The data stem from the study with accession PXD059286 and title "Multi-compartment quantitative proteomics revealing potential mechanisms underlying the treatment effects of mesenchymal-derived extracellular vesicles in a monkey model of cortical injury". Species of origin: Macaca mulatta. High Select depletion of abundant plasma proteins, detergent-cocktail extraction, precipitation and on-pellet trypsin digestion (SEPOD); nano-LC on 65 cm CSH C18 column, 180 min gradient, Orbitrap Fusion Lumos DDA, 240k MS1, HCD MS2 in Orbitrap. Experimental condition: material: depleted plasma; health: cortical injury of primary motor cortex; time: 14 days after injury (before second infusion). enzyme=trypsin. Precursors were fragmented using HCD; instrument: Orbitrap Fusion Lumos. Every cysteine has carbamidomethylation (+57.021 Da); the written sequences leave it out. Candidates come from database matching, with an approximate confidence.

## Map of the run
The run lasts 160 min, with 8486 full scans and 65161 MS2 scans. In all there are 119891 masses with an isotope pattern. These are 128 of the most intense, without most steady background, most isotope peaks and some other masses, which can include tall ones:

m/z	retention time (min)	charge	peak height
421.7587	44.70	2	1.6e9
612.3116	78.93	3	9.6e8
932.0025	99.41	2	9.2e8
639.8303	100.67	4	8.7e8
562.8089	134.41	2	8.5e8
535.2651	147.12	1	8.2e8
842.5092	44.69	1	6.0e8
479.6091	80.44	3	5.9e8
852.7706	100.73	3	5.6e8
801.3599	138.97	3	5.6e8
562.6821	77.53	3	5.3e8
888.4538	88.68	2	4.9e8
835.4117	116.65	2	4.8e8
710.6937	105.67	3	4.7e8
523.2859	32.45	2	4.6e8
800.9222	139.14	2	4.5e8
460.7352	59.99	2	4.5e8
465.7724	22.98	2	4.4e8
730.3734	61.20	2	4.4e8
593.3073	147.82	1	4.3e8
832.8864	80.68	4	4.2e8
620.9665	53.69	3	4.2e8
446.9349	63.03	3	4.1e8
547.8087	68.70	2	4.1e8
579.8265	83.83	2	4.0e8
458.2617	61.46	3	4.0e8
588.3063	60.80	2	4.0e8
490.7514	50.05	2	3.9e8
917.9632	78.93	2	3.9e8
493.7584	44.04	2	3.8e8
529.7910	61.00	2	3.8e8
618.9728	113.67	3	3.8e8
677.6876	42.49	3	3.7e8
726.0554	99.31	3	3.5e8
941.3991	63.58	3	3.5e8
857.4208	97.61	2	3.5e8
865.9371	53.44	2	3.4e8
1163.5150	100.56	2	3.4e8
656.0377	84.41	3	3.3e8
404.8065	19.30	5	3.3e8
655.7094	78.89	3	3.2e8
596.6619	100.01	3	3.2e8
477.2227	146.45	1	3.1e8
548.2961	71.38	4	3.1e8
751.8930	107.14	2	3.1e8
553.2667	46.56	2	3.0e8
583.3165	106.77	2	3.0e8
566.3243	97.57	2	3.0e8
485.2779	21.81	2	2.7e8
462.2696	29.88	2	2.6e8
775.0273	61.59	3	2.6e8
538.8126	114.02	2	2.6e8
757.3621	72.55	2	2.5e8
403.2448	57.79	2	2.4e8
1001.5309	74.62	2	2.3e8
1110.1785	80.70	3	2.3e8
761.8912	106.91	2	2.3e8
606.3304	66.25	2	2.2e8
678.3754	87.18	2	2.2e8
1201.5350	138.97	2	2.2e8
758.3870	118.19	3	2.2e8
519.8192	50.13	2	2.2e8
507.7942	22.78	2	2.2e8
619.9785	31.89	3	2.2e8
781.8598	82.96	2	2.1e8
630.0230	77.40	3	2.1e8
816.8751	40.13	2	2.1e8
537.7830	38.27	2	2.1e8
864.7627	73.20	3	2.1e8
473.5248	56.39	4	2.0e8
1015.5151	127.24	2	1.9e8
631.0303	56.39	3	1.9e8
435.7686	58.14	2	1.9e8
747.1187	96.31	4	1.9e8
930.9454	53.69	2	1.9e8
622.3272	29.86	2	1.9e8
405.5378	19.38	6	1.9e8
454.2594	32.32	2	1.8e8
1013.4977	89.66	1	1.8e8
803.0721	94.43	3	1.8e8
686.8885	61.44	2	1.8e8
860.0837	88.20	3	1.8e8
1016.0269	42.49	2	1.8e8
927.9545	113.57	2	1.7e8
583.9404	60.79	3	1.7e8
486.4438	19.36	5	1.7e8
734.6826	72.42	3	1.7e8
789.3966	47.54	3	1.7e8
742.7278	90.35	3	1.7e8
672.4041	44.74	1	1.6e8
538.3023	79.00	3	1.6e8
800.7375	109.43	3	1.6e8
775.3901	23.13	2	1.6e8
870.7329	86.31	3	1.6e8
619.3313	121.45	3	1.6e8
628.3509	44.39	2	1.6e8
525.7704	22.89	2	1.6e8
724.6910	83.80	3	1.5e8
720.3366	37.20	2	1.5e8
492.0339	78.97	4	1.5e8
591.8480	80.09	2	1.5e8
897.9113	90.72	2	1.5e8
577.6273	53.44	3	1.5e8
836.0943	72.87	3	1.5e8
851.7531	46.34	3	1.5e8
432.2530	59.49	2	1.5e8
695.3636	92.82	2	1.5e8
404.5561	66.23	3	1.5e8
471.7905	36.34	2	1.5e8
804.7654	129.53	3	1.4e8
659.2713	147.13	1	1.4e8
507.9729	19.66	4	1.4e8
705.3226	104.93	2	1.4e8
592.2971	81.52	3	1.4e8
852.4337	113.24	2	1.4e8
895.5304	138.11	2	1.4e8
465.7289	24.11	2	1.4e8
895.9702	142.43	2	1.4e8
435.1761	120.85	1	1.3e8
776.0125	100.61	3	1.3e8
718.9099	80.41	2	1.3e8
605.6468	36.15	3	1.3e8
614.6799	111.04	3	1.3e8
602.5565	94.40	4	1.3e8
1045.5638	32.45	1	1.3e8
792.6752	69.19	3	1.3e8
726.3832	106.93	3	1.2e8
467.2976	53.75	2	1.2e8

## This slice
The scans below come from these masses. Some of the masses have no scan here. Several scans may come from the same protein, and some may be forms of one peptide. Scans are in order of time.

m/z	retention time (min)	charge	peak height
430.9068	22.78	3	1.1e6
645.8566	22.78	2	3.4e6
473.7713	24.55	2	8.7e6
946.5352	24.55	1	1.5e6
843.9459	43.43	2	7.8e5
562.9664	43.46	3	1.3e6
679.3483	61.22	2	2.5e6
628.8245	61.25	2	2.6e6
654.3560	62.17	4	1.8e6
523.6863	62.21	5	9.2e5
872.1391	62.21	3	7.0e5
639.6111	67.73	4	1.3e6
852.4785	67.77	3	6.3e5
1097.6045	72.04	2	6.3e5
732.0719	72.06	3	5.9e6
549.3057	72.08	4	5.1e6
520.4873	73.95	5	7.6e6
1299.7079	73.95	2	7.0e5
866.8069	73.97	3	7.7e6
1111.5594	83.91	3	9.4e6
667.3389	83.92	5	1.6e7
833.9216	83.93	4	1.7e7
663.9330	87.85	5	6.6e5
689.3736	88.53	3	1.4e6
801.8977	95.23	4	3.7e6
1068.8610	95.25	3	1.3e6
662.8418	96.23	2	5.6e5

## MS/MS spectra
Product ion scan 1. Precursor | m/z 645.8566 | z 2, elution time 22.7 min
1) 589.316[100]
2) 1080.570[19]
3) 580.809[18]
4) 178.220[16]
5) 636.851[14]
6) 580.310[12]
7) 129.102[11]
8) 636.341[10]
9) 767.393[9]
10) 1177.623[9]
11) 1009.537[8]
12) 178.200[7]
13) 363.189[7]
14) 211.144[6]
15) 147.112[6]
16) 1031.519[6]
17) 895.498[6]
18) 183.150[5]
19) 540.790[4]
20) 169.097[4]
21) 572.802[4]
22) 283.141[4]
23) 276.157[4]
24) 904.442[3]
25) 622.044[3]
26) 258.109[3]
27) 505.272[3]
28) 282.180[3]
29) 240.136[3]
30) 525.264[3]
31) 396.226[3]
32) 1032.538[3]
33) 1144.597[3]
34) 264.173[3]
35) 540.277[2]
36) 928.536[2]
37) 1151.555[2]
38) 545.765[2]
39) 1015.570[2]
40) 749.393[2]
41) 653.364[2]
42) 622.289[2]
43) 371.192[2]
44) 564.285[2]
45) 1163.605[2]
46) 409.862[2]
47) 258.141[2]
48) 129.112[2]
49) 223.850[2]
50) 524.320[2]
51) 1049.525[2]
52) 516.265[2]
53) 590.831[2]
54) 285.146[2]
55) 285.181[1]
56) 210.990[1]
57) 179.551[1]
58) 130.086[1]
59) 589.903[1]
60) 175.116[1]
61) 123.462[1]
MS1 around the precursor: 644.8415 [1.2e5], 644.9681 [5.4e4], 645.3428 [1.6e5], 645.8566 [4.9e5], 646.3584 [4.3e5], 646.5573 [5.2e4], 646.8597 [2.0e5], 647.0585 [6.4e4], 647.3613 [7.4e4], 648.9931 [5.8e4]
Sequence: IPANKEFKSEK
Confidence: 99%
Other candidates: none close
Protein: Complement C3 (C3, H9EXI6)
What each peak is:
| m/z | ion |
|---|---|
| 129.102 | y1-H2O+ |
| 130.086 | y1-NH3+ |
| 147.112 | y1+ |
| 169.097 | internal-PA |
| 183.150 | a2+ |
| 211.144 | b2+ |
| 258.141 | y2-H2O+ |
| 264.173 | b3-H2O+ |
| 276.157 | y2+ |
| 282.180 | b3+ |
| 283.141 | internal-PAN |
| 363.189 | y3+ |
| 396.226 | b4+ |
| 505.272 | y8++ |
| 524.320 | b5+ |
| 540.277 | internal-PANKE |
| 540.790 | y9++ |
| 564.285 | b10-NH3++ |
| 572.802 | b10++ |
| 580.310 | y10-H2O++ |
| 580.809 | y10-NH3++ |
| 589.316 | y10++ |
| 636.341 | b6-NH3+ |
| 636.851 | prec-H2O++ |
| 653.364 | b6+ |
| 749.393 | y6-H2O+ |
| 767.393 | y6+ |
| 895.498 | y7+ |
| 928.536 | b8+ |
| 1009.537 | y8+ |
| 1015.570 | b9+ |
| 1080.570 | y9+ |
| 1144.597 | b10+ |
| 1177.623 | y10+ |

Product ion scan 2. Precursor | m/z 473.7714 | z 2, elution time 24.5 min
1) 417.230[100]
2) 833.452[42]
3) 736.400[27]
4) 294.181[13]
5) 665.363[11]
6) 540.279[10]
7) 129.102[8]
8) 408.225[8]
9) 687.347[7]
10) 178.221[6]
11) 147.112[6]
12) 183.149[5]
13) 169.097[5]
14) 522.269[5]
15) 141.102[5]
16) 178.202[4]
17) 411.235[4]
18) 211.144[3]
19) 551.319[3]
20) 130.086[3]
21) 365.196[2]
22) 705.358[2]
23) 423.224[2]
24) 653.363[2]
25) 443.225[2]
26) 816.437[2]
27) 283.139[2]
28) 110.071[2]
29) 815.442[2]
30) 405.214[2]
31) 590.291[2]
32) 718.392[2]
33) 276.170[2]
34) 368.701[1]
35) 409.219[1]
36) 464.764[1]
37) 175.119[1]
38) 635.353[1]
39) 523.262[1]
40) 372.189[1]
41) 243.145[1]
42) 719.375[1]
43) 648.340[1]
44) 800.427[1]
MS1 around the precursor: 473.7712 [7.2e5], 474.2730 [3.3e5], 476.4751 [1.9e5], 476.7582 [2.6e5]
Compared with scan 1, the neutral mass is about 344.17 Da lighter. The peaks in common include scan 1's b2+, b6+ and y1+. Moved by the same mass: that scan's b10+ to 800.427 (b7+ here), y6+ to 423.224 (y3+ here), y7+ to 551.319 (y4+ here), y8+ to 665.363 (y5+ here), y9+ to 736.400 (y6+ here).
Sequence: IPANKEFK
Confidence: 99%
Other candidates: none close
Protein: Complement C3 (C3, H9EXI6)
What each peak is:
| m/z | ion |
|---|---|
| 129.102 | y1-H2O+ |
| 130.086 | y1-NH3+ |
| 141.102 | internal-PA-CO |
| 147.112 | y1+ |
| 169.097 | internal-PA |
| 183.149 | a2+ |
| 211.144 | b2+ |
| 243.145 | internal-NK |
| 276.170 | y2-H2O+ |
| 283.139 | internal-PAN |
| 294.181 | y2+ |
| 368.701 | y6++ |
| 372.189 | internal-NKE |
| 405.214 | y3-H2O+ |
| 408.225 | y7-H2O++ |
| 411.235 | internal-PANK |
| 417.230 | y7++ |
| 423.224 | y3+ |
| 443.225 | internal-ANKE |
| 464.764 | prec-H2O++ |
| 540.279 | internal-PANKE |
| 551.319 | y4+ |
| 635.353 | b6-H2O+ |
| 648.340 | y5-NH3+ |
| 653.363 | b6+ |
| 665.363 | y5+ |
| 687.347 | internal-PANKEF |
| 718.392 | y6-H2O+ |
| 719.375 | y6-NH3+ |
| 736.400 | y6+ |
| 800.427 | b7+ |
| 815.442 | y7-H2O+ |
| 833.452 | y7+ |

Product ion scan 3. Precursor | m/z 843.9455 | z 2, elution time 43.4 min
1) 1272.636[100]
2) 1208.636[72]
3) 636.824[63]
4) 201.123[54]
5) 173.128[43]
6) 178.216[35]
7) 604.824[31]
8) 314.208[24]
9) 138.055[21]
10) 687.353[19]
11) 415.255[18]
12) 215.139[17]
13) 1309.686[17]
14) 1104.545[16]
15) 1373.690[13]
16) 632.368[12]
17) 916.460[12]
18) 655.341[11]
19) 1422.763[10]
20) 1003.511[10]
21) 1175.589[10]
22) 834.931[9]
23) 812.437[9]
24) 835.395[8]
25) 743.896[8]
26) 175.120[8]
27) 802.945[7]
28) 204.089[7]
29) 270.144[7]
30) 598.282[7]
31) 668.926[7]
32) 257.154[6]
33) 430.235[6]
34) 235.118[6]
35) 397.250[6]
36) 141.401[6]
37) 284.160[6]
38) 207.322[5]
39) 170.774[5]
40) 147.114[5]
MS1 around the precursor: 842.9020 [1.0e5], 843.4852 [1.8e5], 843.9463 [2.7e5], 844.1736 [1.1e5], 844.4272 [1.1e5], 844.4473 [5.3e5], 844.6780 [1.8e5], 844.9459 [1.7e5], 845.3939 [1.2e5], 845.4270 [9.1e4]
Sequence: TVLTPATSHM[Oxidation]GSVTIR
Confidence: 99%
Other candidates: none close
Protein: Complement C3 (C3, H9EXI6)
What each peak is:
| m/z | ion |
|---|---|
| 173.128 | a2+ |
| 175.120 | y1+ |
| 201.123 | b2+ |
| 215.139 | internal-LT |
| 270.144 | internal-TPA |
| 314.208 | b3+ |
| 397.250 | b4-H2O+ |
| 415.255 | b4+ |
| 604.824 | y12-CH4SO++ |
| 632.368 | y6+ |
| 636.824 | y12++ |
| 687.353 | y13++ |
| 743.896 | y14++ |
| 834.931 | prec-H2O++ |
| 916.460 | y8+ |
| 1003.511 | y9+ |
| 1104.545 | y10+ |
| 1175.589 | y11+ |
| 1208.636 | y12-CH4SO+ |
| 1272.636 | y12+ |
| 1309.686 | y13-CH4SO+ |
| 1373.690 | y13+ |

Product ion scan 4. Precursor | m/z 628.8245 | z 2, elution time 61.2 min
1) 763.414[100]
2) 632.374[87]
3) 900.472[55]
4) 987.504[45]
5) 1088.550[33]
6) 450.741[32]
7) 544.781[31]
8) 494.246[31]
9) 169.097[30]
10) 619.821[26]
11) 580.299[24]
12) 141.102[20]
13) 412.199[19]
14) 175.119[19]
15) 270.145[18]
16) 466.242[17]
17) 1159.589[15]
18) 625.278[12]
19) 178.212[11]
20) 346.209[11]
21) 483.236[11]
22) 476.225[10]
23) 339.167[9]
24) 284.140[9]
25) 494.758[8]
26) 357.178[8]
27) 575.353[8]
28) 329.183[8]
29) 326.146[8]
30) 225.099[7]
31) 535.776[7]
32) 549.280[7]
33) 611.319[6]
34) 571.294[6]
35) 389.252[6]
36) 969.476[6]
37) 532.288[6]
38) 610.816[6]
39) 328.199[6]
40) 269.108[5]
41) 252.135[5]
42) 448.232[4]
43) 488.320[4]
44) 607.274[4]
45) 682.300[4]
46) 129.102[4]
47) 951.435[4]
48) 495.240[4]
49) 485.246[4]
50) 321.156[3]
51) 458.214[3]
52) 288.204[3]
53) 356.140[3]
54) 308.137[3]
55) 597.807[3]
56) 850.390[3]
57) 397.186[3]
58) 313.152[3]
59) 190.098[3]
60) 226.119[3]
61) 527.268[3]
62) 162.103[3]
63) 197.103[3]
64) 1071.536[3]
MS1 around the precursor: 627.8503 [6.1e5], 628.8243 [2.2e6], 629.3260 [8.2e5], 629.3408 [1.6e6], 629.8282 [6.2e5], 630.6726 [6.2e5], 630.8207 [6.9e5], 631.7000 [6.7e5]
Sequence: PATSHMGSVTIR
Confidence: 99%
Other candidates: none close
Protein: Complement C3 (C3, H9EXI6)
What each peak is:
| m/z | ion |
|---|---|
| 141.102 | a2+ |
| 169.097 | b2+ |
| 175.119 | y1+ |
| 197.103 | internal-SH-CO |
| 225.099 | internal-SH |
| 252.135 | b3-H2O+ |
| 269.108 | internal-HM |
| 270.145 | b3+ |
| 288.204 | y2+ |
| 308.137 | internal-TSH-H2O |
| 326.146 | internal-TSH |
| 329.183 | a4+ |
| 339.167 | b4-H2O+ |
| 356.140 | internal-SHM |
| 357.178 | b4+ |
| 389.252 | y3+ |
| 397.186 | internal-ATSH |
| 450.741 | y8++ |
| 476.225 | b5-H2O+ |
| 488.320 | y4+ |
| 535.776 | y10-H2O++ |
| 544.781 | y10++ |
| 571.294 | y11-H2O++ |
| 575.353 | y5+ |
| 580.299 | y11++ |
| 619.821 | prec-H2O++ |
| 625.278 | b6+ |
| 632.374 | y6+ |
| 682.300 | b7+ |
| 763.414 | y7+ |
| 850.390 | b9-H2O+ |
| 900.472 | y8+ |
| 951.435 | b10-H2O+ |
| 987.504 | y9+ |
| 1071.536 | y10-NH3+ |
| 1088.550 | y10+ |
| 1159.589 | y11+ |

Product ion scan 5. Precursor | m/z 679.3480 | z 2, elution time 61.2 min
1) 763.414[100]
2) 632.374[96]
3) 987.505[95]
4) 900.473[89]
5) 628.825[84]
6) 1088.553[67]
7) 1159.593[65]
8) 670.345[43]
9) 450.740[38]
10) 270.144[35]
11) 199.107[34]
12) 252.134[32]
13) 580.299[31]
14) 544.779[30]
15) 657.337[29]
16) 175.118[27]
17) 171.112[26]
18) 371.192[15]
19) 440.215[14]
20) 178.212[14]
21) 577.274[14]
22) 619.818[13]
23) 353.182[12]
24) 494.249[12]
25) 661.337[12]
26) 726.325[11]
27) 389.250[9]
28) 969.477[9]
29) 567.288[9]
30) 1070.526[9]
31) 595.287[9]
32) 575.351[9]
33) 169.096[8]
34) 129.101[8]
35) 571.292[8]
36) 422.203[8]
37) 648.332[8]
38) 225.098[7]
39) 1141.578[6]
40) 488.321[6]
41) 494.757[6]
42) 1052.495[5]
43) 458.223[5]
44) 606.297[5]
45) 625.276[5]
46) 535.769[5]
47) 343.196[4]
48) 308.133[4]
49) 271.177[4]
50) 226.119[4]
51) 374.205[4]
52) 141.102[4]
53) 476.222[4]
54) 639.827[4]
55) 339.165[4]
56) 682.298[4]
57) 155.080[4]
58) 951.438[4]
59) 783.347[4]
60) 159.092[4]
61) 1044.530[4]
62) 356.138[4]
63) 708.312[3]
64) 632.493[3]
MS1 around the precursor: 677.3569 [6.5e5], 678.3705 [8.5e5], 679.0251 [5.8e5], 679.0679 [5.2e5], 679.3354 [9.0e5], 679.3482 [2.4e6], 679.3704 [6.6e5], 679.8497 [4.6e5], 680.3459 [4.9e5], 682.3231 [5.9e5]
Compared with scan 4, the neutral mass is about 101.05 Da heavier. The two peak together, so the shorter may have broken off the longer in the ion source. The peaks in common include scan 4's y7+, y8+, y8++, y9+, y10+, y10++, y11+ and y11++. Shifted by that mass: scan 4's b2+ to 270.144 (b3+ here), b3+ to 371.192 (b4+ here), b4+ to 458.223 (b5+ here), b6+ to 726.325 (b7+ here), b7+ to 783.347 (b8+ here).
Sequence: TPATSHMGSVTIR
Confidence: 99%
Other candidates: none close
Protein: Complement C3 (C3, H9EXI6)
What each peak is:
| m/z | ion |
|---|---|
| 141.102 | internal-PA-CO |
| 169.096 | internal-PA |
| 171.112 | a2+ |
| 175.118 | y1+ |
| 199.107 | b2+ |
| 225.098 | internal-SH |
| 252.134 | b3-H2O+ |
| 270.144 | b3+ |
| 271.177 | y2-NH3+ |
| 343.196 | a4+ |
| 353.182 | b4-H2O+ |
| 356.138 | internal-SHM |
| 371.192 | b4+ |
| 389.250 | y3+ |
| 440.215 | b5-H2O+ |
| 450.740 | y8++ |
| 458.223 | b5+ |
| 476.222 | b10-H2O++ |
| 488.321 | y4+ |
| 544.779 | y10++ |
| 567.288 | a6+ |
| 571.292 | y11-H2O++ |
| 575.351 | y5+ |
| 577.274 | b6-H2O+ |
| 580.299 | y11++ |
| 595.287 | b6+ |
| 619.818 | y12-H2O++ |
| 625.276 | internal-PATSHM |
| 628.825 | y12++ |
| 632.374 | y6+ |
| 670.345 | prec-H2O++ |
| 708.312 | b7-H2O+ |
| 726.325 | b7+ |
| 763.414 | y7+ |
| 783.347 | b8+ |
| 900.473 | y8+ |
| 951.438 | b10-H2O+ |
| 987.505 | y9+ |
| 1088.553 | y10+ |
| 1141.578 | y11-H2O+ |
| 1159.593 | y11+ |

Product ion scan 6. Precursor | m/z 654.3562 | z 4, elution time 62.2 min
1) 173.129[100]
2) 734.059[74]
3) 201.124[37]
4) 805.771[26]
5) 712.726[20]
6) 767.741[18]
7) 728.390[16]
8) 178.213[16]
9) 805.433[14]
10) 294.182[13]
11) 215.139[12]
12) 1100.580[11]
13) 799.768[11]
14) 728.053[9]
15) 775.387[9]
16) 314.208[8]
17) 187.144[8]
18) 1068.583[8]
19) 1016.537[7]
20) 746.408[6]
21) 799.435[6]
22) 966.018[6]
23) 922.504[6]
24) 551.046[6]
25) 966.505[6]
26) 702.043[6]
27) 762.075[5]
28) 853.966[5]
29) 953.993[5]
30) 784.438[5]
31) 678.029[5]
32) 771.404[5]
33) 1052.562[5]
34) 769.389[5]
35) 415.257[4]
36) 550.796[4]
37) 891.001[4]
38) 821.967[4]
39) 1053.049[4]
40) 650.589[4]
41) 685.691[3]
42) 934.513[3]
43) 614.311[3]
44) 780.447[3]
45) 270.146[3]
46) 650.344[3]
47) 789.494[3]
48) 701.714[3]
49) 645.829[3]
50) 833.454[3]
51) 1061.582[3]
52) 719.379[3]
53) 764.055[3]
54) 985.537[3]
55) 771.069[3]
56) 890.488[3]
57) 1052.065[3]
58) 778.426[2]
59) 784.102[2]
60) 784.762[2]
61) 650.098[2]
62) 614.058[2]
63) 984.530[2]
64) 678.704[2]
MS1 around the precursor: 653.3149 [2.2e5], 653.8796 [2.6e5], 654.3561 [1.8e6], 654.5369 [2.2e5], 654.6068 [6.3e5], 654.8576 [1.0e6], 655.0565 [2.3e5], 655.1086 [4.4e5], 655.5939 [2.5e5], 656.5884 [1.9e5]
Compared with scan 3, the neutral mass is about 927.52 Da heavier. Recurring here: that scan's b2+, b3+ and b4+. Moved by the same mass, divided by the ion's charge: that scan's y12++ to 1100.580 (y20++ here).
Sequence: TVLTPATSHM[Oxidation]GSVTIRIPANKEFK
Confidence: 90%
Other candidates: none close
Protein: Complement C3 (C3, H9EXI6)
What each peak is:
| m/z | ion |
|---|---|
| 173.129 | a2+ |
| 187.144 | internal-LT-CO |
| 201.124 | b2+ |
| 215.139 | internal-LT |
| 270.146 | internal-TPA |
| 294.182 | y2+ |
| 314.208 | b3+ |
| 415.257 | b4+ |
| 650.098 | prec-NH3++++ |
| 650.344 | prec-NH3++++ iso1 |
| 650.589 | prec-NH3++++ iso2 |
| 678.029 | y18+++ |
| 701.714 | y19+++ |
| 702.043 | y19+++ iso1 |
| 719.379 | y6-NH3+ |
| 734.059 | y20+++ |
| 767.741 | y21+++ |
| 780.447 | y14++ |
| 805.433 | y22+++ |
| 805.771 | y22+++ iso1 |
| 821.967 | y15-CH4SO++ |
| 833.454 | y7+ |
| 853.966 | y15++ |
| 922.504 | y16++ |
| 966.018 | y17++ |
| 1016.537 | y18++ |
| 1052.065 | y19++ |
| 1052.562 | y19++ iso1 |
| 1068.583 | y20-CH4SO++ |
| 1100.580 | y20++ |

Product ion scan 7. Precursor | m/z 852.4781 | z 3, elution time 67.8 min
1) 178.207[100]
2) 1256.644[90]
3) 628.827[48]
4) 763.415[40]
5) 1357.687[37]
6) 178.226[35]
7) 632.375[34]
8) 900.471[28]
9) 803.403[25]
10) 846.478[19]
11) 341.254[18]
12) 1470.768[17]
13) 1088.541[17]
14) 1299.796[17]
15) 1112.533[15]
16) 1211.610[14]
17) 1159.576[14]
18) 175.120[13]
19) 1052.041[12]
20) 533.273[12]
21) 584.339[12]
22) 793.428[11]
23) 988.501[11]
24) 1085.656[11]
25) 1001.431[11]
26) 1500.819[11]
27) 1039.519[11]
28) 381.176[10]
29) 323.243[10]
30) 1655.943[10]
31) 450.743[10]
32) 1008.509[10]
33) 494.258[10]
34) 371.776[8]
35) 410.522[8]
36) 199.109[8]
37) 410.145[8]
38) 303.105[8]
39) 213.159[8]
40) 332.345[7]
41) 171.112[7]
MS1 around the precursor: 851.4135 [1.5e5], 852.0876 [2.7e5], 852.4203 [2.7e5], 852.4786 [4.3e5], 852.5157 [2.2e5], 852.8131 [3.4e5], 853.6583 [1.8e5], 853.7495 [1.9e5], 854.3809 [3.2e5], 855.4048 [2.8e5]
Compared with scan 5, this peptide measures about 1197.73 Da heavier. The peaks in common include scan 5's y1+, y6+, y7+, y8+, y8++, y10+, y11+ and y12++. Shifted by that mass: scan 5's b5+ to 1655.943 (b16+ here).
Sequence: KLVLSSEKTVLTPATSHMGSVTIR
Confidence: 90%
Other candidates: none close
Protein: Complement C3 (C3, H9EXI6)
What each peak is:
| m/z | ion |
|---|---|
| 171.112 | internal-TP-CO |
| 175.120 | y1+ |
| 199.109 | internal-TP |
| 213.159 | internal-LV |
| 323.243 | b3-H2O+ |
| 341.254 | b3+ |
| 450.743 | y8++ |
| 494.258 | y9++ |
| 628.827 | y12++ |
| 632.375 | y6+ |
| 763.415 | y7+ |
| 846.478 | prec-H2O+++ |
| 900.471 | y8+ |
| 1085.656 | b10+ |
| 1088.541 | y10+ |
| 1159.576 | y11+ |
| 1256.644 | y12+ |
| 1299.796 | b12+ |
| 1357.687 | y13+ |
| 1470.768 | y14+ |
| 1655.943 | b16+ |

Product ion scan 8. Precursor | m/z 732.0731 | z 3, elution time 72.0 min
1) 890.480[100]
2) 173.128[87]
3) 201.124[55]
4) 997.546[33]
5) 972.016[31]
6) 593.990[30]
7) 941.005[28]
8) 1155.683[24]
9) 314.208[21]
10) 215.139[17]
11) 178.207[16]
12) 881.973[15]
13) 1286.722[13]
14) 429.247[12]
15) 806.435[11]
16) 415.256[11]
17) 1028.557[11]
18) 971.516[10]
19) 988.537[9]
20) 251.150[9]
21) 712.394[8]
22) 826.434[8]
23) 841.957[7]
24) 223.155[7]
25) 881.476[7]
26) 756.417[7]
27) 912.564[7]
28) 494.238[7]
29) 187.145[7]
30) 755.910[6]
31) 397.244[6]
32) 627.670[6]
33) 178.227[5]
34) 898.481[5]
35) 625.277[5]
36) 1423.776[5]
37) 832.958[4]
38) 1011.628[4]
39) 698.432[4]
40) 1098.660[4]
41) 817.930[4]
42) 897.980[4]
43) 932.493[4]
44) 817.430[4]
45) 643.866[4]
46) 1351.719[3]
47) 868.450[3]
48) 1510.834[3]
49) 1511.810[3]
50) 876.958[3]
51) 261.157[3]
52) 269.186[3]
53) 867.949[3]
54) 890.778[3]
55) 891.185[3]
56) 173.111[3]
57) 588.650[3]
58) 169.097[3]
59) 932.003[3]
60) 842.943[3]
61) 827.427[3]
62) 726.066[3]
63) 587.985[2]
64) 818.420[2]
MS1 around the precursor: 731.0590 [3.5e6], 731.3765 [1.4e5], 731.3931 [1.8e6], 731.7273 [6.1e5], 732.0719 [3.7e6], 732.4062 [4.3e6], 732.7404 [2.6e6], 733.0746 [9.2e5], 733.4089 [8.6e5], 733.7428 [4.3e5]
Against scan 6, the neutral mass is about 420.20 Da lighter. Recurring here: that scan's b2+, b3+ and b4+. Shifted by that mass, divided by the ion's charge: scan 6's y15++ to 643.866 (y12++ here), y16++ to 712.394 (y13++ here), y17++ to 755.910 (y14++ here), y18++ to 806.435 (y15++ here), y19++ to 841.957 (y16++ here).
Sequence: TVLTPATSHMGSVTIRIPANK
Confidence: 99%
Other candidates: none close
Protein: Complement C3 (C3, H9EXI6)
What each peak is:
| m/z | ion |
|---|---|
| 169.097 | internal-PA |
| 173.128 | a2+ |
| 187.145 | internal-LT-CO |
| 201.124 | b2+ |
| 215.139 | internal-LT |
| 261.157 | y2+ |
| 314.208 | b3+ |
| 397.244 | b4-H2O+ |
| 415.256 | b4+ |
| 429.247 | y4+ |
| 494.238 | internal-PATSH |
| 625.277 | internal-PATSHM |
| 627.670 | y18+++ |
| 643.866 | y12++ |
| 698.432 | y6+ |
| 712.394 | y13++ |
| 726.066 | prec-H2O+++ |
| 755.910 | y14++ |
| 756.417 | y14++ iso1 |
| 806.435 | y15++ |
| 817.930 | b16-H2O++ |
| 818.420 | b16-NH3++ |
| 832.958 | y16-H2O++ |
| 841.957 | y16++ |
| 881.476 | y17-H2O++ |
| 881.973 | y17-NH3++ |
| 890.480 | y17++ |
| 912.564 | y8+ |
| 932.003 | b18++ |
| 932.493 | y18-NH3++ |
| 941.005 | y18++ |
| 988.537 | y19-H2O++ |
| 997.546 | y19++ |
| 1011.628 | y9+ |
| 1098.660 | y10+ |
| 1155.683 | y11+ |
| 1286.722 | y12+ |
| 1423.776 | y13+ |
| 1510.834 | y14+ |

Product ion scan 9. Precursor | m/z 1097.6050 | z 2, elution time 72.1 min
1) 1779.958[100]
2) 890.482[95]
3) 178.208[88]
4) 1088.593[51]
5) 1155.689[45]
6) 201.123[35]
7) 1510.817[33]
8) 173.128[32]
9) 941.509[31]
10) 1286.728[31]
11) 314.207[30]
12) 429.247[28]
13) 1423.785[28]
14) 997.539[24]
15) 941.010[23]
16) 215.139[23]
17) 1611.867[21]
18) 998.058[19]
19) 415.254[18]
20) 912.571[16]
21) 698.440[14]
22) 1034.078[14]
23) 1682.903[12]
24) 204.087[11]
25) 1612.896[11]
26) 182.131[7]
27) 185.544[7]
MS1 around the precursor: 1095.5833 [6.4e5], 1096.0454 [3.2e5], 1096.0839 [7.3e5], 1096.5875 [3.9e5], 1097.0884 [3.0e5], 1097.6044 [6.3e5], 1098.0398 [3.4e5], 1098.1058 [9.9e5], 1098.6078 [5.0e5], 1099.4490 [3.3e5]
The same neutral mass as scan 8, in a different charge state and at about the same time. Shared peaks include that scan's y8+, y11+, y12+, y13+, y14+, y17++, y18++ and y19++.
Sequence: TVLTPATSHMGSVTIRIPANK
Confidence: 99%
Other candidates: none close
Protein: Complement C3 (C3, H9EXI6)
What each peak is:
| m/z | ion |
|---|---|
| 173.128 | a2+ |
| 201.123 | b2+ |
| 215.139 | internal-LT |
| 314.207 | b3+ |
| 415.254 | b4+ |
| 429.247 | y4+ |
| 698.440 | y6+ |
| 890.482 | y17++ |
| 912.571 | y8+ |
| 941.010 | y18++ |
| 941.509 | y18++ iso1 |
| 997.539 | y19++ |
| 1088.593 | prec-H2O++ |
| 1155.689 | y11+ |
| 1286.728 | y12+ |
| 1423.785 | y13+ |
| 1510.817 | y14+ |
| 1611.867 | y15+ |
| 1682.903 | y16+ |
| 1779.958 | y17+ |

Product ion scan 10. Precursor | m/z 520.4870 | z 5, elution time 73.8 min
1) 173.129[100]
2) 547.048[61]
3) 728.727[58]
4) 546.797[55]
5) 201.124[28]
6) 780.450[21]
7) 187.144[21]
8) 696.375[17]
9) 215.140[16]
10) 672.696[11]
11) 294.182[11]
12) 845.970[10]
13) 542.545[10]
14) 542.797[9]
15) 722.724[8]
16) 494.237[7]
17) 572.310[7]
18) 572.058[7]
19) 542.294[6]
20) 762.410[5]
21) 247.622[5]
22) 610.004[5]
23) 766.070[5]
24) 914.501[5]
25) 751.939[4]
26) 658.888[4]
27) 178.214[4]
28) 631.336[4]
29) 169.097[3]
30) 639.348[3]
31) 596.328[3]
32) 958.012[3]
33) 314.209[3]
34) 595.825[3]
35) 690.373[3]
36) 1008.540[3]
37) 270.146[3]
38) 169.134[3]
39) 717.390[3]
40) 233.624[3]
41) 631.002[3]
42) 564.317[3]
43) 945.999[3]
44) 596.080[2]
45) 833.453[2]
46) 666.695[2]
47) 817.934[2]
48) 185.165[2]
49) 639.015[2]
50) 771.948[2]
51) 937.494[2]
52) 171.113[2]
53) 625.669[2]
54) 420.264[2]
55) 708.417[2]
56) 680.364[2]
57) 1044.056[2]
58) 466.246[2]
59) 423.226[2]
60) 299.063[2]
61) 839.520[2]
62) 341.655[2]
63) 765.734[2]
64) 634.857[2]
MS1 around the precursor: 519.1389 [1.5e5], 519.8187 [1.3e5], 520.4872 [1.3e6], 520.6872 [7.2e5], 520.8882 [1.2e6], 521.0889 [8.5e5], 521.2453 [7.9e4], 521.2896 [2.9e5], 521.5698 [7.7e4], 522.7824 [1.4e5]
Relative to scan 6, this peptide measures about 16.00 Da lighter. The peaks in common include scan 6's b2+, b3+, y2+, y7+ and y14++. Shifted by that mass, divided by the ion's charge: scan 6's y15++ to 845.970, y16++ to 914.501, y17++ to 958.012, y18++ to 1008.540, y18+++ to 672.696.
Sequence: TVLTPATSHMGSVTIRIPANKEFK
Confidence: 99%
Other candidates: none close
Protein: Complement C3 (C3, H9EXI6)
What each peak is:
| m/z | ion |
|---|---|
| 169.097 | internal-PA |
| 173.129 | a2+ |
| 187.144 | internal-LT-CO |
| 201.124 | b2+ |
| 215.140 | internal-LT |
| 270.146 | internal-TPA |
| 294.182 | y2+ |
| 314.209 | b3+ |
| 423.226 | y3+ |
| 494.237 | internal-PATSH |
| 564.317 | y15+++ |
| 610.004 | y16+++ |
| 639.015 | y17+++ |
| 639.348 | y17+++ iso1 |
| 658.888 | y11++ |
| 672.696 | y18+++ |
| 696.375 | y19+++ |
| 708.417 | y12++ |
| 728.727 | y20+++ |
| 751.939 | y13++ |
| 762.410 | y21+++ |
| 780.450 | y14++ |
| 817.934 | b16-H2O++ |
| 833.453 | y7+ |
| 845.970 | y15++ |
| 914.501 | y16++ |
| 958.012 | y17++ |
| 1008.540 | y18++ |
| 1044.056 | y19++ |

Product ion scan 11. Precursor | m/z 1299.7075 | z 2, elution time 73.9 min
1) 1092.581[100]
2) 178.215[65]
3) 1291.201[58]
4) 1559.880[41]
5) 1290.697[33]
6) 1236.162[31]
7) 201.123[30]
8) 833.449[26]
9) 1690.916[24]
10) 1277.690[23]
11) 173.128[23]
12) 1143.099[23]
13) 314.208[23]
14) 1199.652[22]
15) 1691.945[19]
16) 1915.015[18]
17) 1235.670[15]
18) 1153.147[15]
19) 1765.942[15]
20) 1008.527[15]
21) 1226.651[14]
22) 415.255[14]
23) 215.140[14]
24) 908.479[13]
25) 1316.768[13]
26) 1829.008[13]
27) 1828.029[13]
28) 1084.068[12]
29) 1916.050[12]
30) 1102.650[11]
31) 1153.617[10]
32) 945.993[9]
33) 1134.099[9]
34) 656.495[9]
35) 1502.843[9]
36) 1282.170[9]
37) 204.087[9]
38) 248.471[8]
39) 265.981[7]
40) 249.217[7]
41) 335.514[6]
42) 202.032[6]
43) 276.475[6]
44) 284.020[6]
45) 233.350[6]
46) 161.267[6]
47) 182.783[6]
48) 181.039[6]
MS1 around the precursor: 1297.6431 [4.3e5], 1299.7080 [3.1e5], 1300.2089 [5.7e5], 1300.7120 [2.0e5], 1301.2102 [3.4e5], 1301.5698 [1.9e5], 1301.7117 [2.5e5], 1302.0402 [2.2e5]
Same neutral mass as scan 10, in a different charge state and at about the same time. The peaks in common include scan 10's b2+, b3+, y7+ and y18++.
Sequence: TVLTPATSHMGSVTIRIPANKEFK
Confidence: 99%
Other candidates: none close
Protein: Complement C3 (C3, H9EXI6)
What each peak is:
| m/z | ion |
|---|---|
| 173.128 | a2+ |
| 201.123 | b2+ |
| 215.140 | internal-LT |
| 314.208 | b3+ |
| 415.255 | b4+ |
| 833.449 | y7+ |
| 908.479 | b9+ |
| 1008.527 | y18++ |
| 1084.068 | y20-NH3++ |
| 1092.581 | y20++ |
| 1102.650 | y9+ |
| 1134.099 | y21-H2O++ |
| 1143.099 | y21++ |
| 1199.652 | y22++ |
| 1226.651 | b23++ |
| 1290.697 | prec-H2O++ |
| 1291.201 | prec-NH3++ |
| 1316.768 | y11+ |
| 1502.843 | y13+ |
| 1559.880 | y14+ |
| 1690.916 | y15+ |
| 1765.942 | b17+ |
| 1915.015 | y17+ |
| 1916.050 | b19-H2O+ |

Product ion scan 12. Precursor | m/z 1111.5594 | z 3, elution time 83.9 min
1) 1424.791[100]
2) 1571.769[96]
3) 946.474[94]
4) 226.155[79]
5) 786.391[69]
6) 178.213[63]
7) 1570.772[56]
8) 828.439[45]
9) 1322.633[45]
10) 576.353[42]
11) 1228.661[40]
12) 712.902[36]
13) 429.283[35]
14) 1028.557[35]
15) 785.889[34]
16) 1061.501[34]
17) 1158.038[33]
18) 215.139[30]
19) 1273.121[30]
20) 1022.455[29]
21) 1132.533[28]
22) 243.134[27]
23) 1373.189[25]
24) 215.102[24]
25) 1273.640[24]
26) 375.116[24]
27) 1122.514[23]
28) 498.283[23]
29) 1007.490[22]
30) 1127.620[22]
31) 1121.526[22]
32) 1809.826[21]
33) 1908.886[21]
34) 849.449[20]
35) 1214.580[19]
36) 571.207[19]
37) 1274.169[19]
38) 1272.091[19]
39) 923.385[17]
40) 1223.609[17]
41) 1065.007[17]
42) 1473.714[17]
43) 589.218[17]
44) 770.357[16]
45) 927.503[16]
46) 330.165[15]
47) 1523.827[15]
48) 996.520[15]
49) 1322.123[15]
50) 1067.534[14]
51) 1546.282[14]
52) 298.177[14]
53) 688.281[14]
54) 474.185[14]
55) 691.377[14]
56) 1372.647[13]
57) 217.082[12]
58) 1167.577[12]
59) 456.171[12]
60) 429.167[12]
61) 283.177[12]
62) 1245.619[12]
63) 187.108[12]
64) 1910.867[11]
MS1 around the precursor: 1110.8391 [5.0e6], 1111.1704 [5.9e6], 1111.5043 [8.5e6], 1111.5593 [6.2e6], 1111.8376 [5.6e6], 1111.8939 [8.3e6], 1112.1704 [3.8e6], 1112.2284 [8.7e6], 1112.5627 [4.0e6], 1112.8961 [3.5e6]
Sequence: LESEETVVLEAHDANGDVPVTVTVHDFPGKK
Confidence: 90%
Other candidates: none close
Protein: Complement C3 (C3, H9EXI6)
What each peak is:
| m/z | ion |
|---|---|
| 215.139 | a2+ |
| 243.134 | b2+ |
| 283.177 | internal-PGK |
| 298.177 | internal-PVT |
| 330.165 | b3+ |
| 429.283 | y4+ |
| 576.353 | y5+ |
| 691.377 | y6+ |
| 712.902 | y13++ |
| 770.357 | b7-H2O+ |
| 828.439 | y7+ |
| 927.503 | y8+ |
| 1028.557 | y9+ |
| 1127.620 | y10+ |
| 1223.609 | y23++ |
| 1228.661 | y11+ |
| 1424.791 | y13+ |
| 1809.826 | b17+ |
| 1908.886 | b18+ |

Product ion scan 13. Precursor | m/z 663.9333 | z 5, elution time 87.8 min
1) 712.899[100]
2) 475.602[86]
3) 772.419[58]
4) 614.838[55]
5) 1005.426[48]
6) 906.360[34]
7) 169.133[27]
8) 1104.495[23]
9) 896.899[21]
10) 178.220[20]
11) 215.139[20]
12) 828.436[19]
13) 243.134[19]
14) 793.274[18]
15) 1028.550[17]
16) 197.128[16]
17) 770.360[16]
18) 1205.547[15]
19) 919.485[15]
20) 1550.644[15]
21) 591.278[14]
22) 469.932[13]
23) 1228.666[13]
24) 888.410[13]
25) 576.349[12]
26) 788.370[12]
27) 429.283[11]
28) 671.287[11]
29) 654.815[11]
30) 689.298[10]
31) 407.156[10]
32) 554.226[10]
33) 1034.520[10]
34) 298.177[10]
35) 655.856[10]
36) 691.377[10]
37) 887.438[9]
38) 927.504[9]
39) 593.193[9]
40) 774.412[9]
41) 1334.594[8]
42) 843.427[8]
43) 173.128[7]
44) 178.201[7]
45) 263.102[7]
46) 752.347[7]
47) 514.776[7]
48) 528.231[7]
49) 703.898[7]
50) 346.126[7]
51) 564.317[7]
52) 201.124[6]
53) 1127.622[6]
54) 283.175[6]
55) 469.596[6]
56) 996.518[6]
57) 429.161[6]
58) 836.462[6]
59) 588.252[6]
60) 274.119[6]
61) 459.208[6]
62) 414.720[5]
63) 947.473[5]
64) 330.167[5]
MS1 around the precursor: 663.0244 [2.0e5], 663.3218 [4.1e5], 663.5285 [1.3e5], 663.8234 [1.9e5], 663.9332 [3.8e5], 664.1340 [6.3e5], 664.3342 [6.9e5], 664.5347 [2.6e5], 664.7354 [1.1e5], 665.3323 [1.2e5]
Relative to scan 12, the neutral mass is about 17.03 Da lighter. Recurring here: scan 12's y5+, y6+, y7+, y8+, y9+, y10+, y11+ and y13++.
Sequence: LESEETVVLEAHDAN[Ammonia-loss]GDVPVTVTVHDFPGKK
Confidence: 65%
Other candidates: none close
Protein: Complement C3 (C3, H9EXI6), if the peptide is right
What each peak is:
| m/z | ion |
|---|---|
| 169.133 | internal-VP-CO |
| 173.128 | internal-TV-CO |
| 197.128 | internal-VP |
| 201.124 | internal-TV |
| 215.139 | a2+ |
| 243.134 | b2+ |
| 263.102 | internal-DF |
| 283.175 | internal-PGK |
| 298.177 | internal-PVT |
| 330.167 | b3+ |
| 346.126 | internal-ESE |
| 414.720 | y7++ |
| 429.283 | y4+ |
| 459.208 | b4+ |
| 475.602 | y13+++ |
| 514.776 | y9++ |
| 564.317 | y10++ |
| 576.349 | y5+ |
| 588.252 | b5+ |
| 614.838 | y11++ |
| 655.856 | y12-NH3++ |
| 671.287 | b6-H2O+ |
| 689.298 | b6+ |
| 691.377 | y6+ |
| 703.898 | y13-H2O++ |
| 712.899 | y13++ |
| 770.360 | b7-H2O+ |
| 788.370 | b7+ |
| 828.436 | y7+ |
| 843.427 | y24+++ |
| 887.438 | b8+ |
| 896.899 | b17++ |
| 927.504 | y8+ |
| 1028.550 | y9+ |
| 1127.622 | y10+ |
| 1228.666 | y11+ |

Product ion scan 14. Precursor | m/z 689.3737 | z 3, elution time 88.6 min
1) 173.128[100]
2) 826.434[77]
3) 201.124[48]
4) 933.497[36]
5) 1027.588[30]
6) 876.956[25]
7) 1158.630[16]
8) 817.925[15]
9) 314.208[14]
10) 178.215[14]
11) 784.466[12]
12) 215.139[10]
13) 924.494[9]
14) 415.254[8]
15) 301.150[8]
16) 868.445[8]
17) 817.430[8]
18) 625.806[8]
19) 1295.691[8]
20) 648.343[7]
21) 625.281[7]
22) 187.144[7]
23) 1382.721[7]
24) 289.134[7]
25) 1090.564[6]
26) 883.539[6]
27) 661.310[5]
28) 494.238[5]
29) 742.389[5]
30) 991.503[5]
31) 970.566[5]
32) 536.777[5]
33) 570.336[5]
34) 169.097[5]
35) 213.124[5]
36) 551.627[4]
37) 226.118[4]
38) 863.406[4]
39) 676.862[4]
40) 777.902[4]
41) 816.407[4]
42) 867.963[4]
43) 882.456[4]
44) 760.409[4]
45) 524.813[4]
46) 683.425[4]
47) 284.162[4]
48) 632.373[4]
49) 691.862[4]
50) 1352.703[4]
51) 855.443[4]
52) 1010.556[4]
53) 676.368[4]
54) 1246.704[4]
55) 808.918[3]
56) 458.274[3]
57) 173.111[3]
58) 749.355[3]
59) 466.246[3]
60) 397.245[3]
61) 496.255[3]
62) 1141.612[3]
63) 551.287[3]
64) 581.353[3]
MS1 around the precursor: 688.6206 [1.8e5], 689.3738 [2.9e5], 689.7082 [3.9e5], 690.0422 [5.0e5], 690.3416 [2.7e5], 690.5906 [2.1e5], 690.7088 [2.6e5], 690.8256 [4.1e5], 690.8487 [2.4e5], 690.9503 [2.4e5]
Relative to scan 9, the neutral mass is about 128.10 Da lighter. Shared peaks include scan 9's b2+, b3+ and b4+. Moved by the same mass: scan 9's y4+ to 301.150 (y3+ here), y6+ to 570.336 (y5+ here), y8+ to 784.466 (y7+ here), y11+ to 1027.588 (y10+ here), y12+ to 1158.630 (y11+ here).
Sequence: TVLTPATSHMGSVTIRIPAN
Confidence: 99%
Other candidates: none close
Protein: Complement C3 (C3, H9EXI6)
What each peak is:
| m/z | ion |
|---|---|
| 169.097 | internal-PA |
| 173.128 | a2+ |
| 187.144 | internal-LT-CO |
| 201.124 | b2+ |
| 215.139 | internal-LT |
| 301.150 | y3+ |
| 314.208 | b3+ |
| 397.245 | b4-H2O+ |
| 415.254 | b4+ |
| 494.238 | internal-PATSH |
| 570.336 | y5+ |
| 648.343 | y12++ |
| 683.425 | y6+ |
| 691.862 | y13++ |
| 742.389 | y14++ |
| 777.902 | y15++ |
| 784.466 | y7+ |
| 817.430 | y16-H2O++ |
| 817.925 | y16-H2O++ iso1 |
| 826.434 | y16++ |
| 868.445 | y17-NH3++ |
| 876.956 | y17++ |
| 883.539 | y8+ |
| 924.494 | y18-H2O++ |
| 933.497 | y18++ |
| 970.566 | y9+ |
| 1010.556 | y10-NH3+ |
| 1027.588 | y10+ |
| 1141.612 | y11-NH3+ |
| 1158.630 | y11+ |
| 1295.691 | y12+ |
| 1382.721 | y13+ |

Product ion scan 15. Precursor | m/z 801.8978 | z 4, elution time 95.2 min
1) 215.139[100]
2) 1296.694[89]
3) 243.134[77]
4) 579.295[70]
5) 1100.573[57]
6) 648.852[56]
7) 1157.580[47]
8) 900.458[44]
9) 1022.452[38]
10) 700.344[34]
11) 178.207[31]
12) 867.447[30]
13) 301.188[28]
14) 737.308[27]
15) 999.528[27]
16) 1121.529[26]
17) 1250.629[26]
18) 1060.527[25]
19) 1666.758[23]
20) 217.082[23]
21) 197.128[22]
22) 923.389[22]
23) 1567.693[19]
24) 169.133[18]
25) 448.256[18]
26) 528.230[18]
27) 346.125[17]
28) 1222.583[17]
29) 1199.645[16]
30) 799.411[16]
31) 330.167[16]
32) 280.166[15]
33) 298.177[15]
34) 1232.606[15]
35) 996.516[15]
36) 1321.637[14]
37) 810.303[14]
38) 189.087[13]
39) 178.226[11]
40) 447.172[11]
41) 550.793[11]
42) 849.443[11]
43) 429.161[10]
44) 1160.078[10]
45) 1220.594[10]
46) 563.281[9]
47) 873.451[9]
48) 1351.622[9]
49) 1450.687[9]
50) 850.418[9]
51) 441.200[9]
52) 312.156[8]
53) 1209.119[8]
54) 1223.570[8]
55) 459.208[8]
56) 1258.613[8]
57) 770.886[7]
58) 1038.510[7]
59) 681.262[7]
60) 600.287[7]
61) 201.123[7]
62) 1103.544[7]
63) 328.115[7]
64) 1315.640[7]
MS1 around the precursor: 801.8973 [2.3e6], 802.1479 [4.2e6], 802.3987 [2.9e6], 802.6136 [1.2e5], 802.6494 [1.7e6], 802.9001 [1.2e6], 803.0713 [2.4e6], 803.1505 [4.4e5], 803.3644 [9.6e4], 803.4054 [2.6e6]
Relative to scan 12, this peptide measures about 128.09 Da lighter. The peaks in common include that scan's b2+ and b3+. Moved by the same mass: that scan's y4+ to 301.188 (y3+ here), y5+ to 448.256 (y4+ here), y6+ to 563.281 (y5+ here), y7+ to 700.344 (y6+ here), y8+ to 799.411 (y7+ here).
Sequence: LESEETVVLEAHDANGDVPVTVTVHDFPGK
Confidence: 99%
Other candidates: none close
Protein: Complement C3 (C3, H9EXI6)
What each peak is:
| m/z | ion |
|---|---|
| 169.133 | internal-VP-CO |
| 189.087 | internal-ES-CO |
| 197.128 | internal-VP |
| 201.123 | internal-TV |
| 215.139 | a2+ |
| 217.082 | internal-ES |
| 243.134 | b2+ |
| 280.166 | internal-PVT-H2O |
| 298.177 | internal-PVT |
| 301.188 | y3+ |
| 312.156 | b3-H2O+ |
| 328.115 | internal-ESE-H2O |
| 330.167 | b3+ |
| 346.125 | internal-ESE |
| 441.200 | b4-H2O+ |
| 447.172 | internal-SEET |
| 448.256 | y4+ |
| 459.208 | b4+ |
| 550.793 | y10++ |
| 563.281 | y5+ |
| 648.852 | y12++ |
| 700.344 | y6+ |
| 799.411 | y7+ |
| 900.458 | y8+ |
| 999.528 | y9+ |
| 1038.510 | y20++ |
| 1100.573 | y10+ |
| 1199.645 | y11+ |
| 1209.119 | y23++ |
| 1296.694 | y12+ |

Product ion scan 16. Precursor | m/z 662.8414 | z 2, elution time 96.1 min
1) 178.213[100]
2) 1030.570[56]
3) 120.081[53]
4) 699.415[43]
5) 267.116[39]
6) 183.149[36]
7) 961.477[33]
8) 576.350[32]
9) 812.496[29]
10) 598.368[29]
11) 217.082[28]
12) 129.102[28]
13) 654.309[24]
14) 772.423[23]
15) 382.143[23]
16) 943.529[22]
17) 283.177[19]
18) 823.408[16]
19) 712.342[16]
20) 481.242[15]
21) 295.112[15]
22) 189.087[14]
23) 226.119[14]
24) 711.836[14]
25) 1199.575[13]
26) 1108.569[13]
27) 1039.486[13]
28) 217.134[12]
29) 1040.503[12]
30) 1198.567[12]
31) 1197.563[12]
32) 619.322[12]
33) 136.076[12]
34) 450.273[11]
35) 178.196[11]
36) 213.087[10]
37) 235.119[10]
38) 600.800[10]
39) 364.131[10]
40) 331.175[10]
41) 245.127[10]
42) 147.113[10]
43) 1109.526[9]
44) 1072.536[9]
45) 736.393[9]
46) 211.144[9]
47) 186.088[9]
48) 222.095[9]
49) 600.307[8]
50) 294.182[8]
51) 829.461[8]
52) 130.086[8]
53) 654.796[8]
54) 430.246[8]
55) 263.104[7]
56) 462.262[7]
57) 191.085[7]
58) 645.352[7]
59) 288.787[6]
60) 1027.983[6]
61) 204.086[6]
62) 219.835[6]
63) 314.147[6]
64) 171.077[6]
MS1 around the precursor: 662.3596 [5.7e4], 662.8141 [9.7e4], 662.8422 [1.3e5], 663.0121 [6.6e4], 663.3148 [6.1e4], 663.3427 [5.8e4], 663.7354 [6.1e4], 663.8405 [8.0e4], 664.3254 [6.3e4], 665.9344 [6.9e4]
Sequence: MYSMITPNVLR
Confidence: 99%
Other candidates: none close
Protein: Complement C3 (C3, H9EXI6)
What each peak is:
| m/z | ion |
|---|---|
| 136.076 | Imm-Y |
| 267.116 | a2+ |
| 295.112 | b2+ |
| 364.131 | b3-H2O+ |
| 382.143 | b3+ |
| 598.368 | y5+ |
| 699.415 | y6+ |
| 812.496 | y7+ |
| 943.529 | y8+ |
| 1030.570 | y9+ |

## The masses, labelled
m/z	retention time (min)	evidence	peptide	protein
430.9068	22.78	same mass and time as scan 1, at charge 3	IPANKEFKSEK	Complement C3 (H9EXI6)
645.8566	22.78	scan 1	IPANKEFKSEK	Complement C3 (H9EXI6)
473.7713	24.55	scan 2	IPANKEFK	Complement C3 (H9EXI6)
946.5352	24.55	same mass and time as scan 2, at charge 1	IPANKEFK	Complement C3 (H9EXI6)
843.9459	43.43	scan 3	TVLTPATSHM[Oxidation]GSVTIR	Complement C3 (H9EXI6)
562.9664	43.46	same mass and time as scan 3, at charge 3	TVLTPATSHM[Oxidation]GSVTIR	Complement C3 (H9EXI6)
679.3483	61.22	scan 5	TPATSHMGSVTIR	Complement C3 (H9EXI6)
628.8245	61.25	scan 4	PATSHMGSVTIR	Complement C3 (H9EXI6)
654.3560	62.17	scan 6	TVLTPATSHM[Oxidation]GSVTIRIPANKEFK	Complement C3 (H9EXI6)
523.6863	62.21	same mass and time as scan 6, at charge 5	TVLTPATSHM[Oxidation]GSVTIRIPANKEFK	Complement C3 (H9EXI6)
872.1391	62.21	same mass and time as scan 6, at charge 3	TVLTPATSHM[Oxidation]GSVTIRIPANKEFK	Complement C3 (H9EXI6)
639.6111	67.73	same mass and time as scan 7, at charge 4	KLVLSSEKTVLTPATSHMGSVTIR	Complement C3 (H9EXI6)
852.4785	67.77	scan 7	KLVLSSEKTVLTPATSHMGSVTIR	Complement C3 (H9EXI6)
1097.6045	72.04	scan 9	TVLTPATSHMGSVTIRIPANK	Complement C3 (H9EXI6)
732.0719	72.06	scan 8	TVLTPATSHMGSVTIRIPANK	Complement C3 (H9EXI6)
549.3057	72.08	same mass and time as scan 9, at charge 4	TVLTPATSHMGSVTIRIPANK	Complement C3 (H9EXI6)
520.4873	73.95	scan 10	TVLTPATSHMGSVTIRIPANKEFK	Complement C3 (H9EXI6)
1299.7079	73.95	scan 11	TVLTPATSHMGSVTIRIPANKEFK	Complement C3 (H9EXI6)
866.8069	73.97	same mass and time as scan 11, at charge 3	TVLTPATSHMGSVTIRIPANKEFK	Complement C3 (H9EXI6)
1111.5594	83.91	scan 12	LESEETVVLEAHDANGDVPVTVTVHDFPGKK	Complement C3 (H9EXI6)
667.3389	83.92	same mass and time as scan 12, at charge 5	LESEETVVLEAHDANGDVPVTVTVHDFPGKK	Complement C3 (H9EXI6)
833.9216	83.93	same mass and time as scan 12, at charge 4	LESEETVVLEAHDANGDVPVTVTVHDFPGKK	Complement C3 (H9EXI6)
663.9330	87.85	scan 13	LESEETVVLEAHDAN[Ammonia-loss]GDVPVTVTVHDFPGKK (uncertain)	Complement C3 (H9EXI6), if the peptide is right
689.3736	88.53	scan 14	TVLTPATSHMGSVTIRIPAN	Complement C3 (H9EXI6)
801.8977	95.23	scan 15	LESEETVVLEAHDANGDVPVTVTVHDFPGK	Complement C3 (H9EXI6)
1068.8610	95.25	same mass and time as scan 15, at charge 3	LESEETVVLEAHDANGDVPVTVTVHDFPGK	Complement C3 (H9EXI6)
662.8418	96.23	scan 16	MYSMITPNVLR	Complement C3 (H9EXI6)

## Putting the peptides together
- Scans 1, 2, 3, 4, 5, 6, 7, 8, 9, 10, 11, 12, 14, 15 and 16: 12 peptides of Complement C3 (C3, H9EXI6). These scans cover residues 25-100 of its 1663 residues. Scan 13 may belong here too.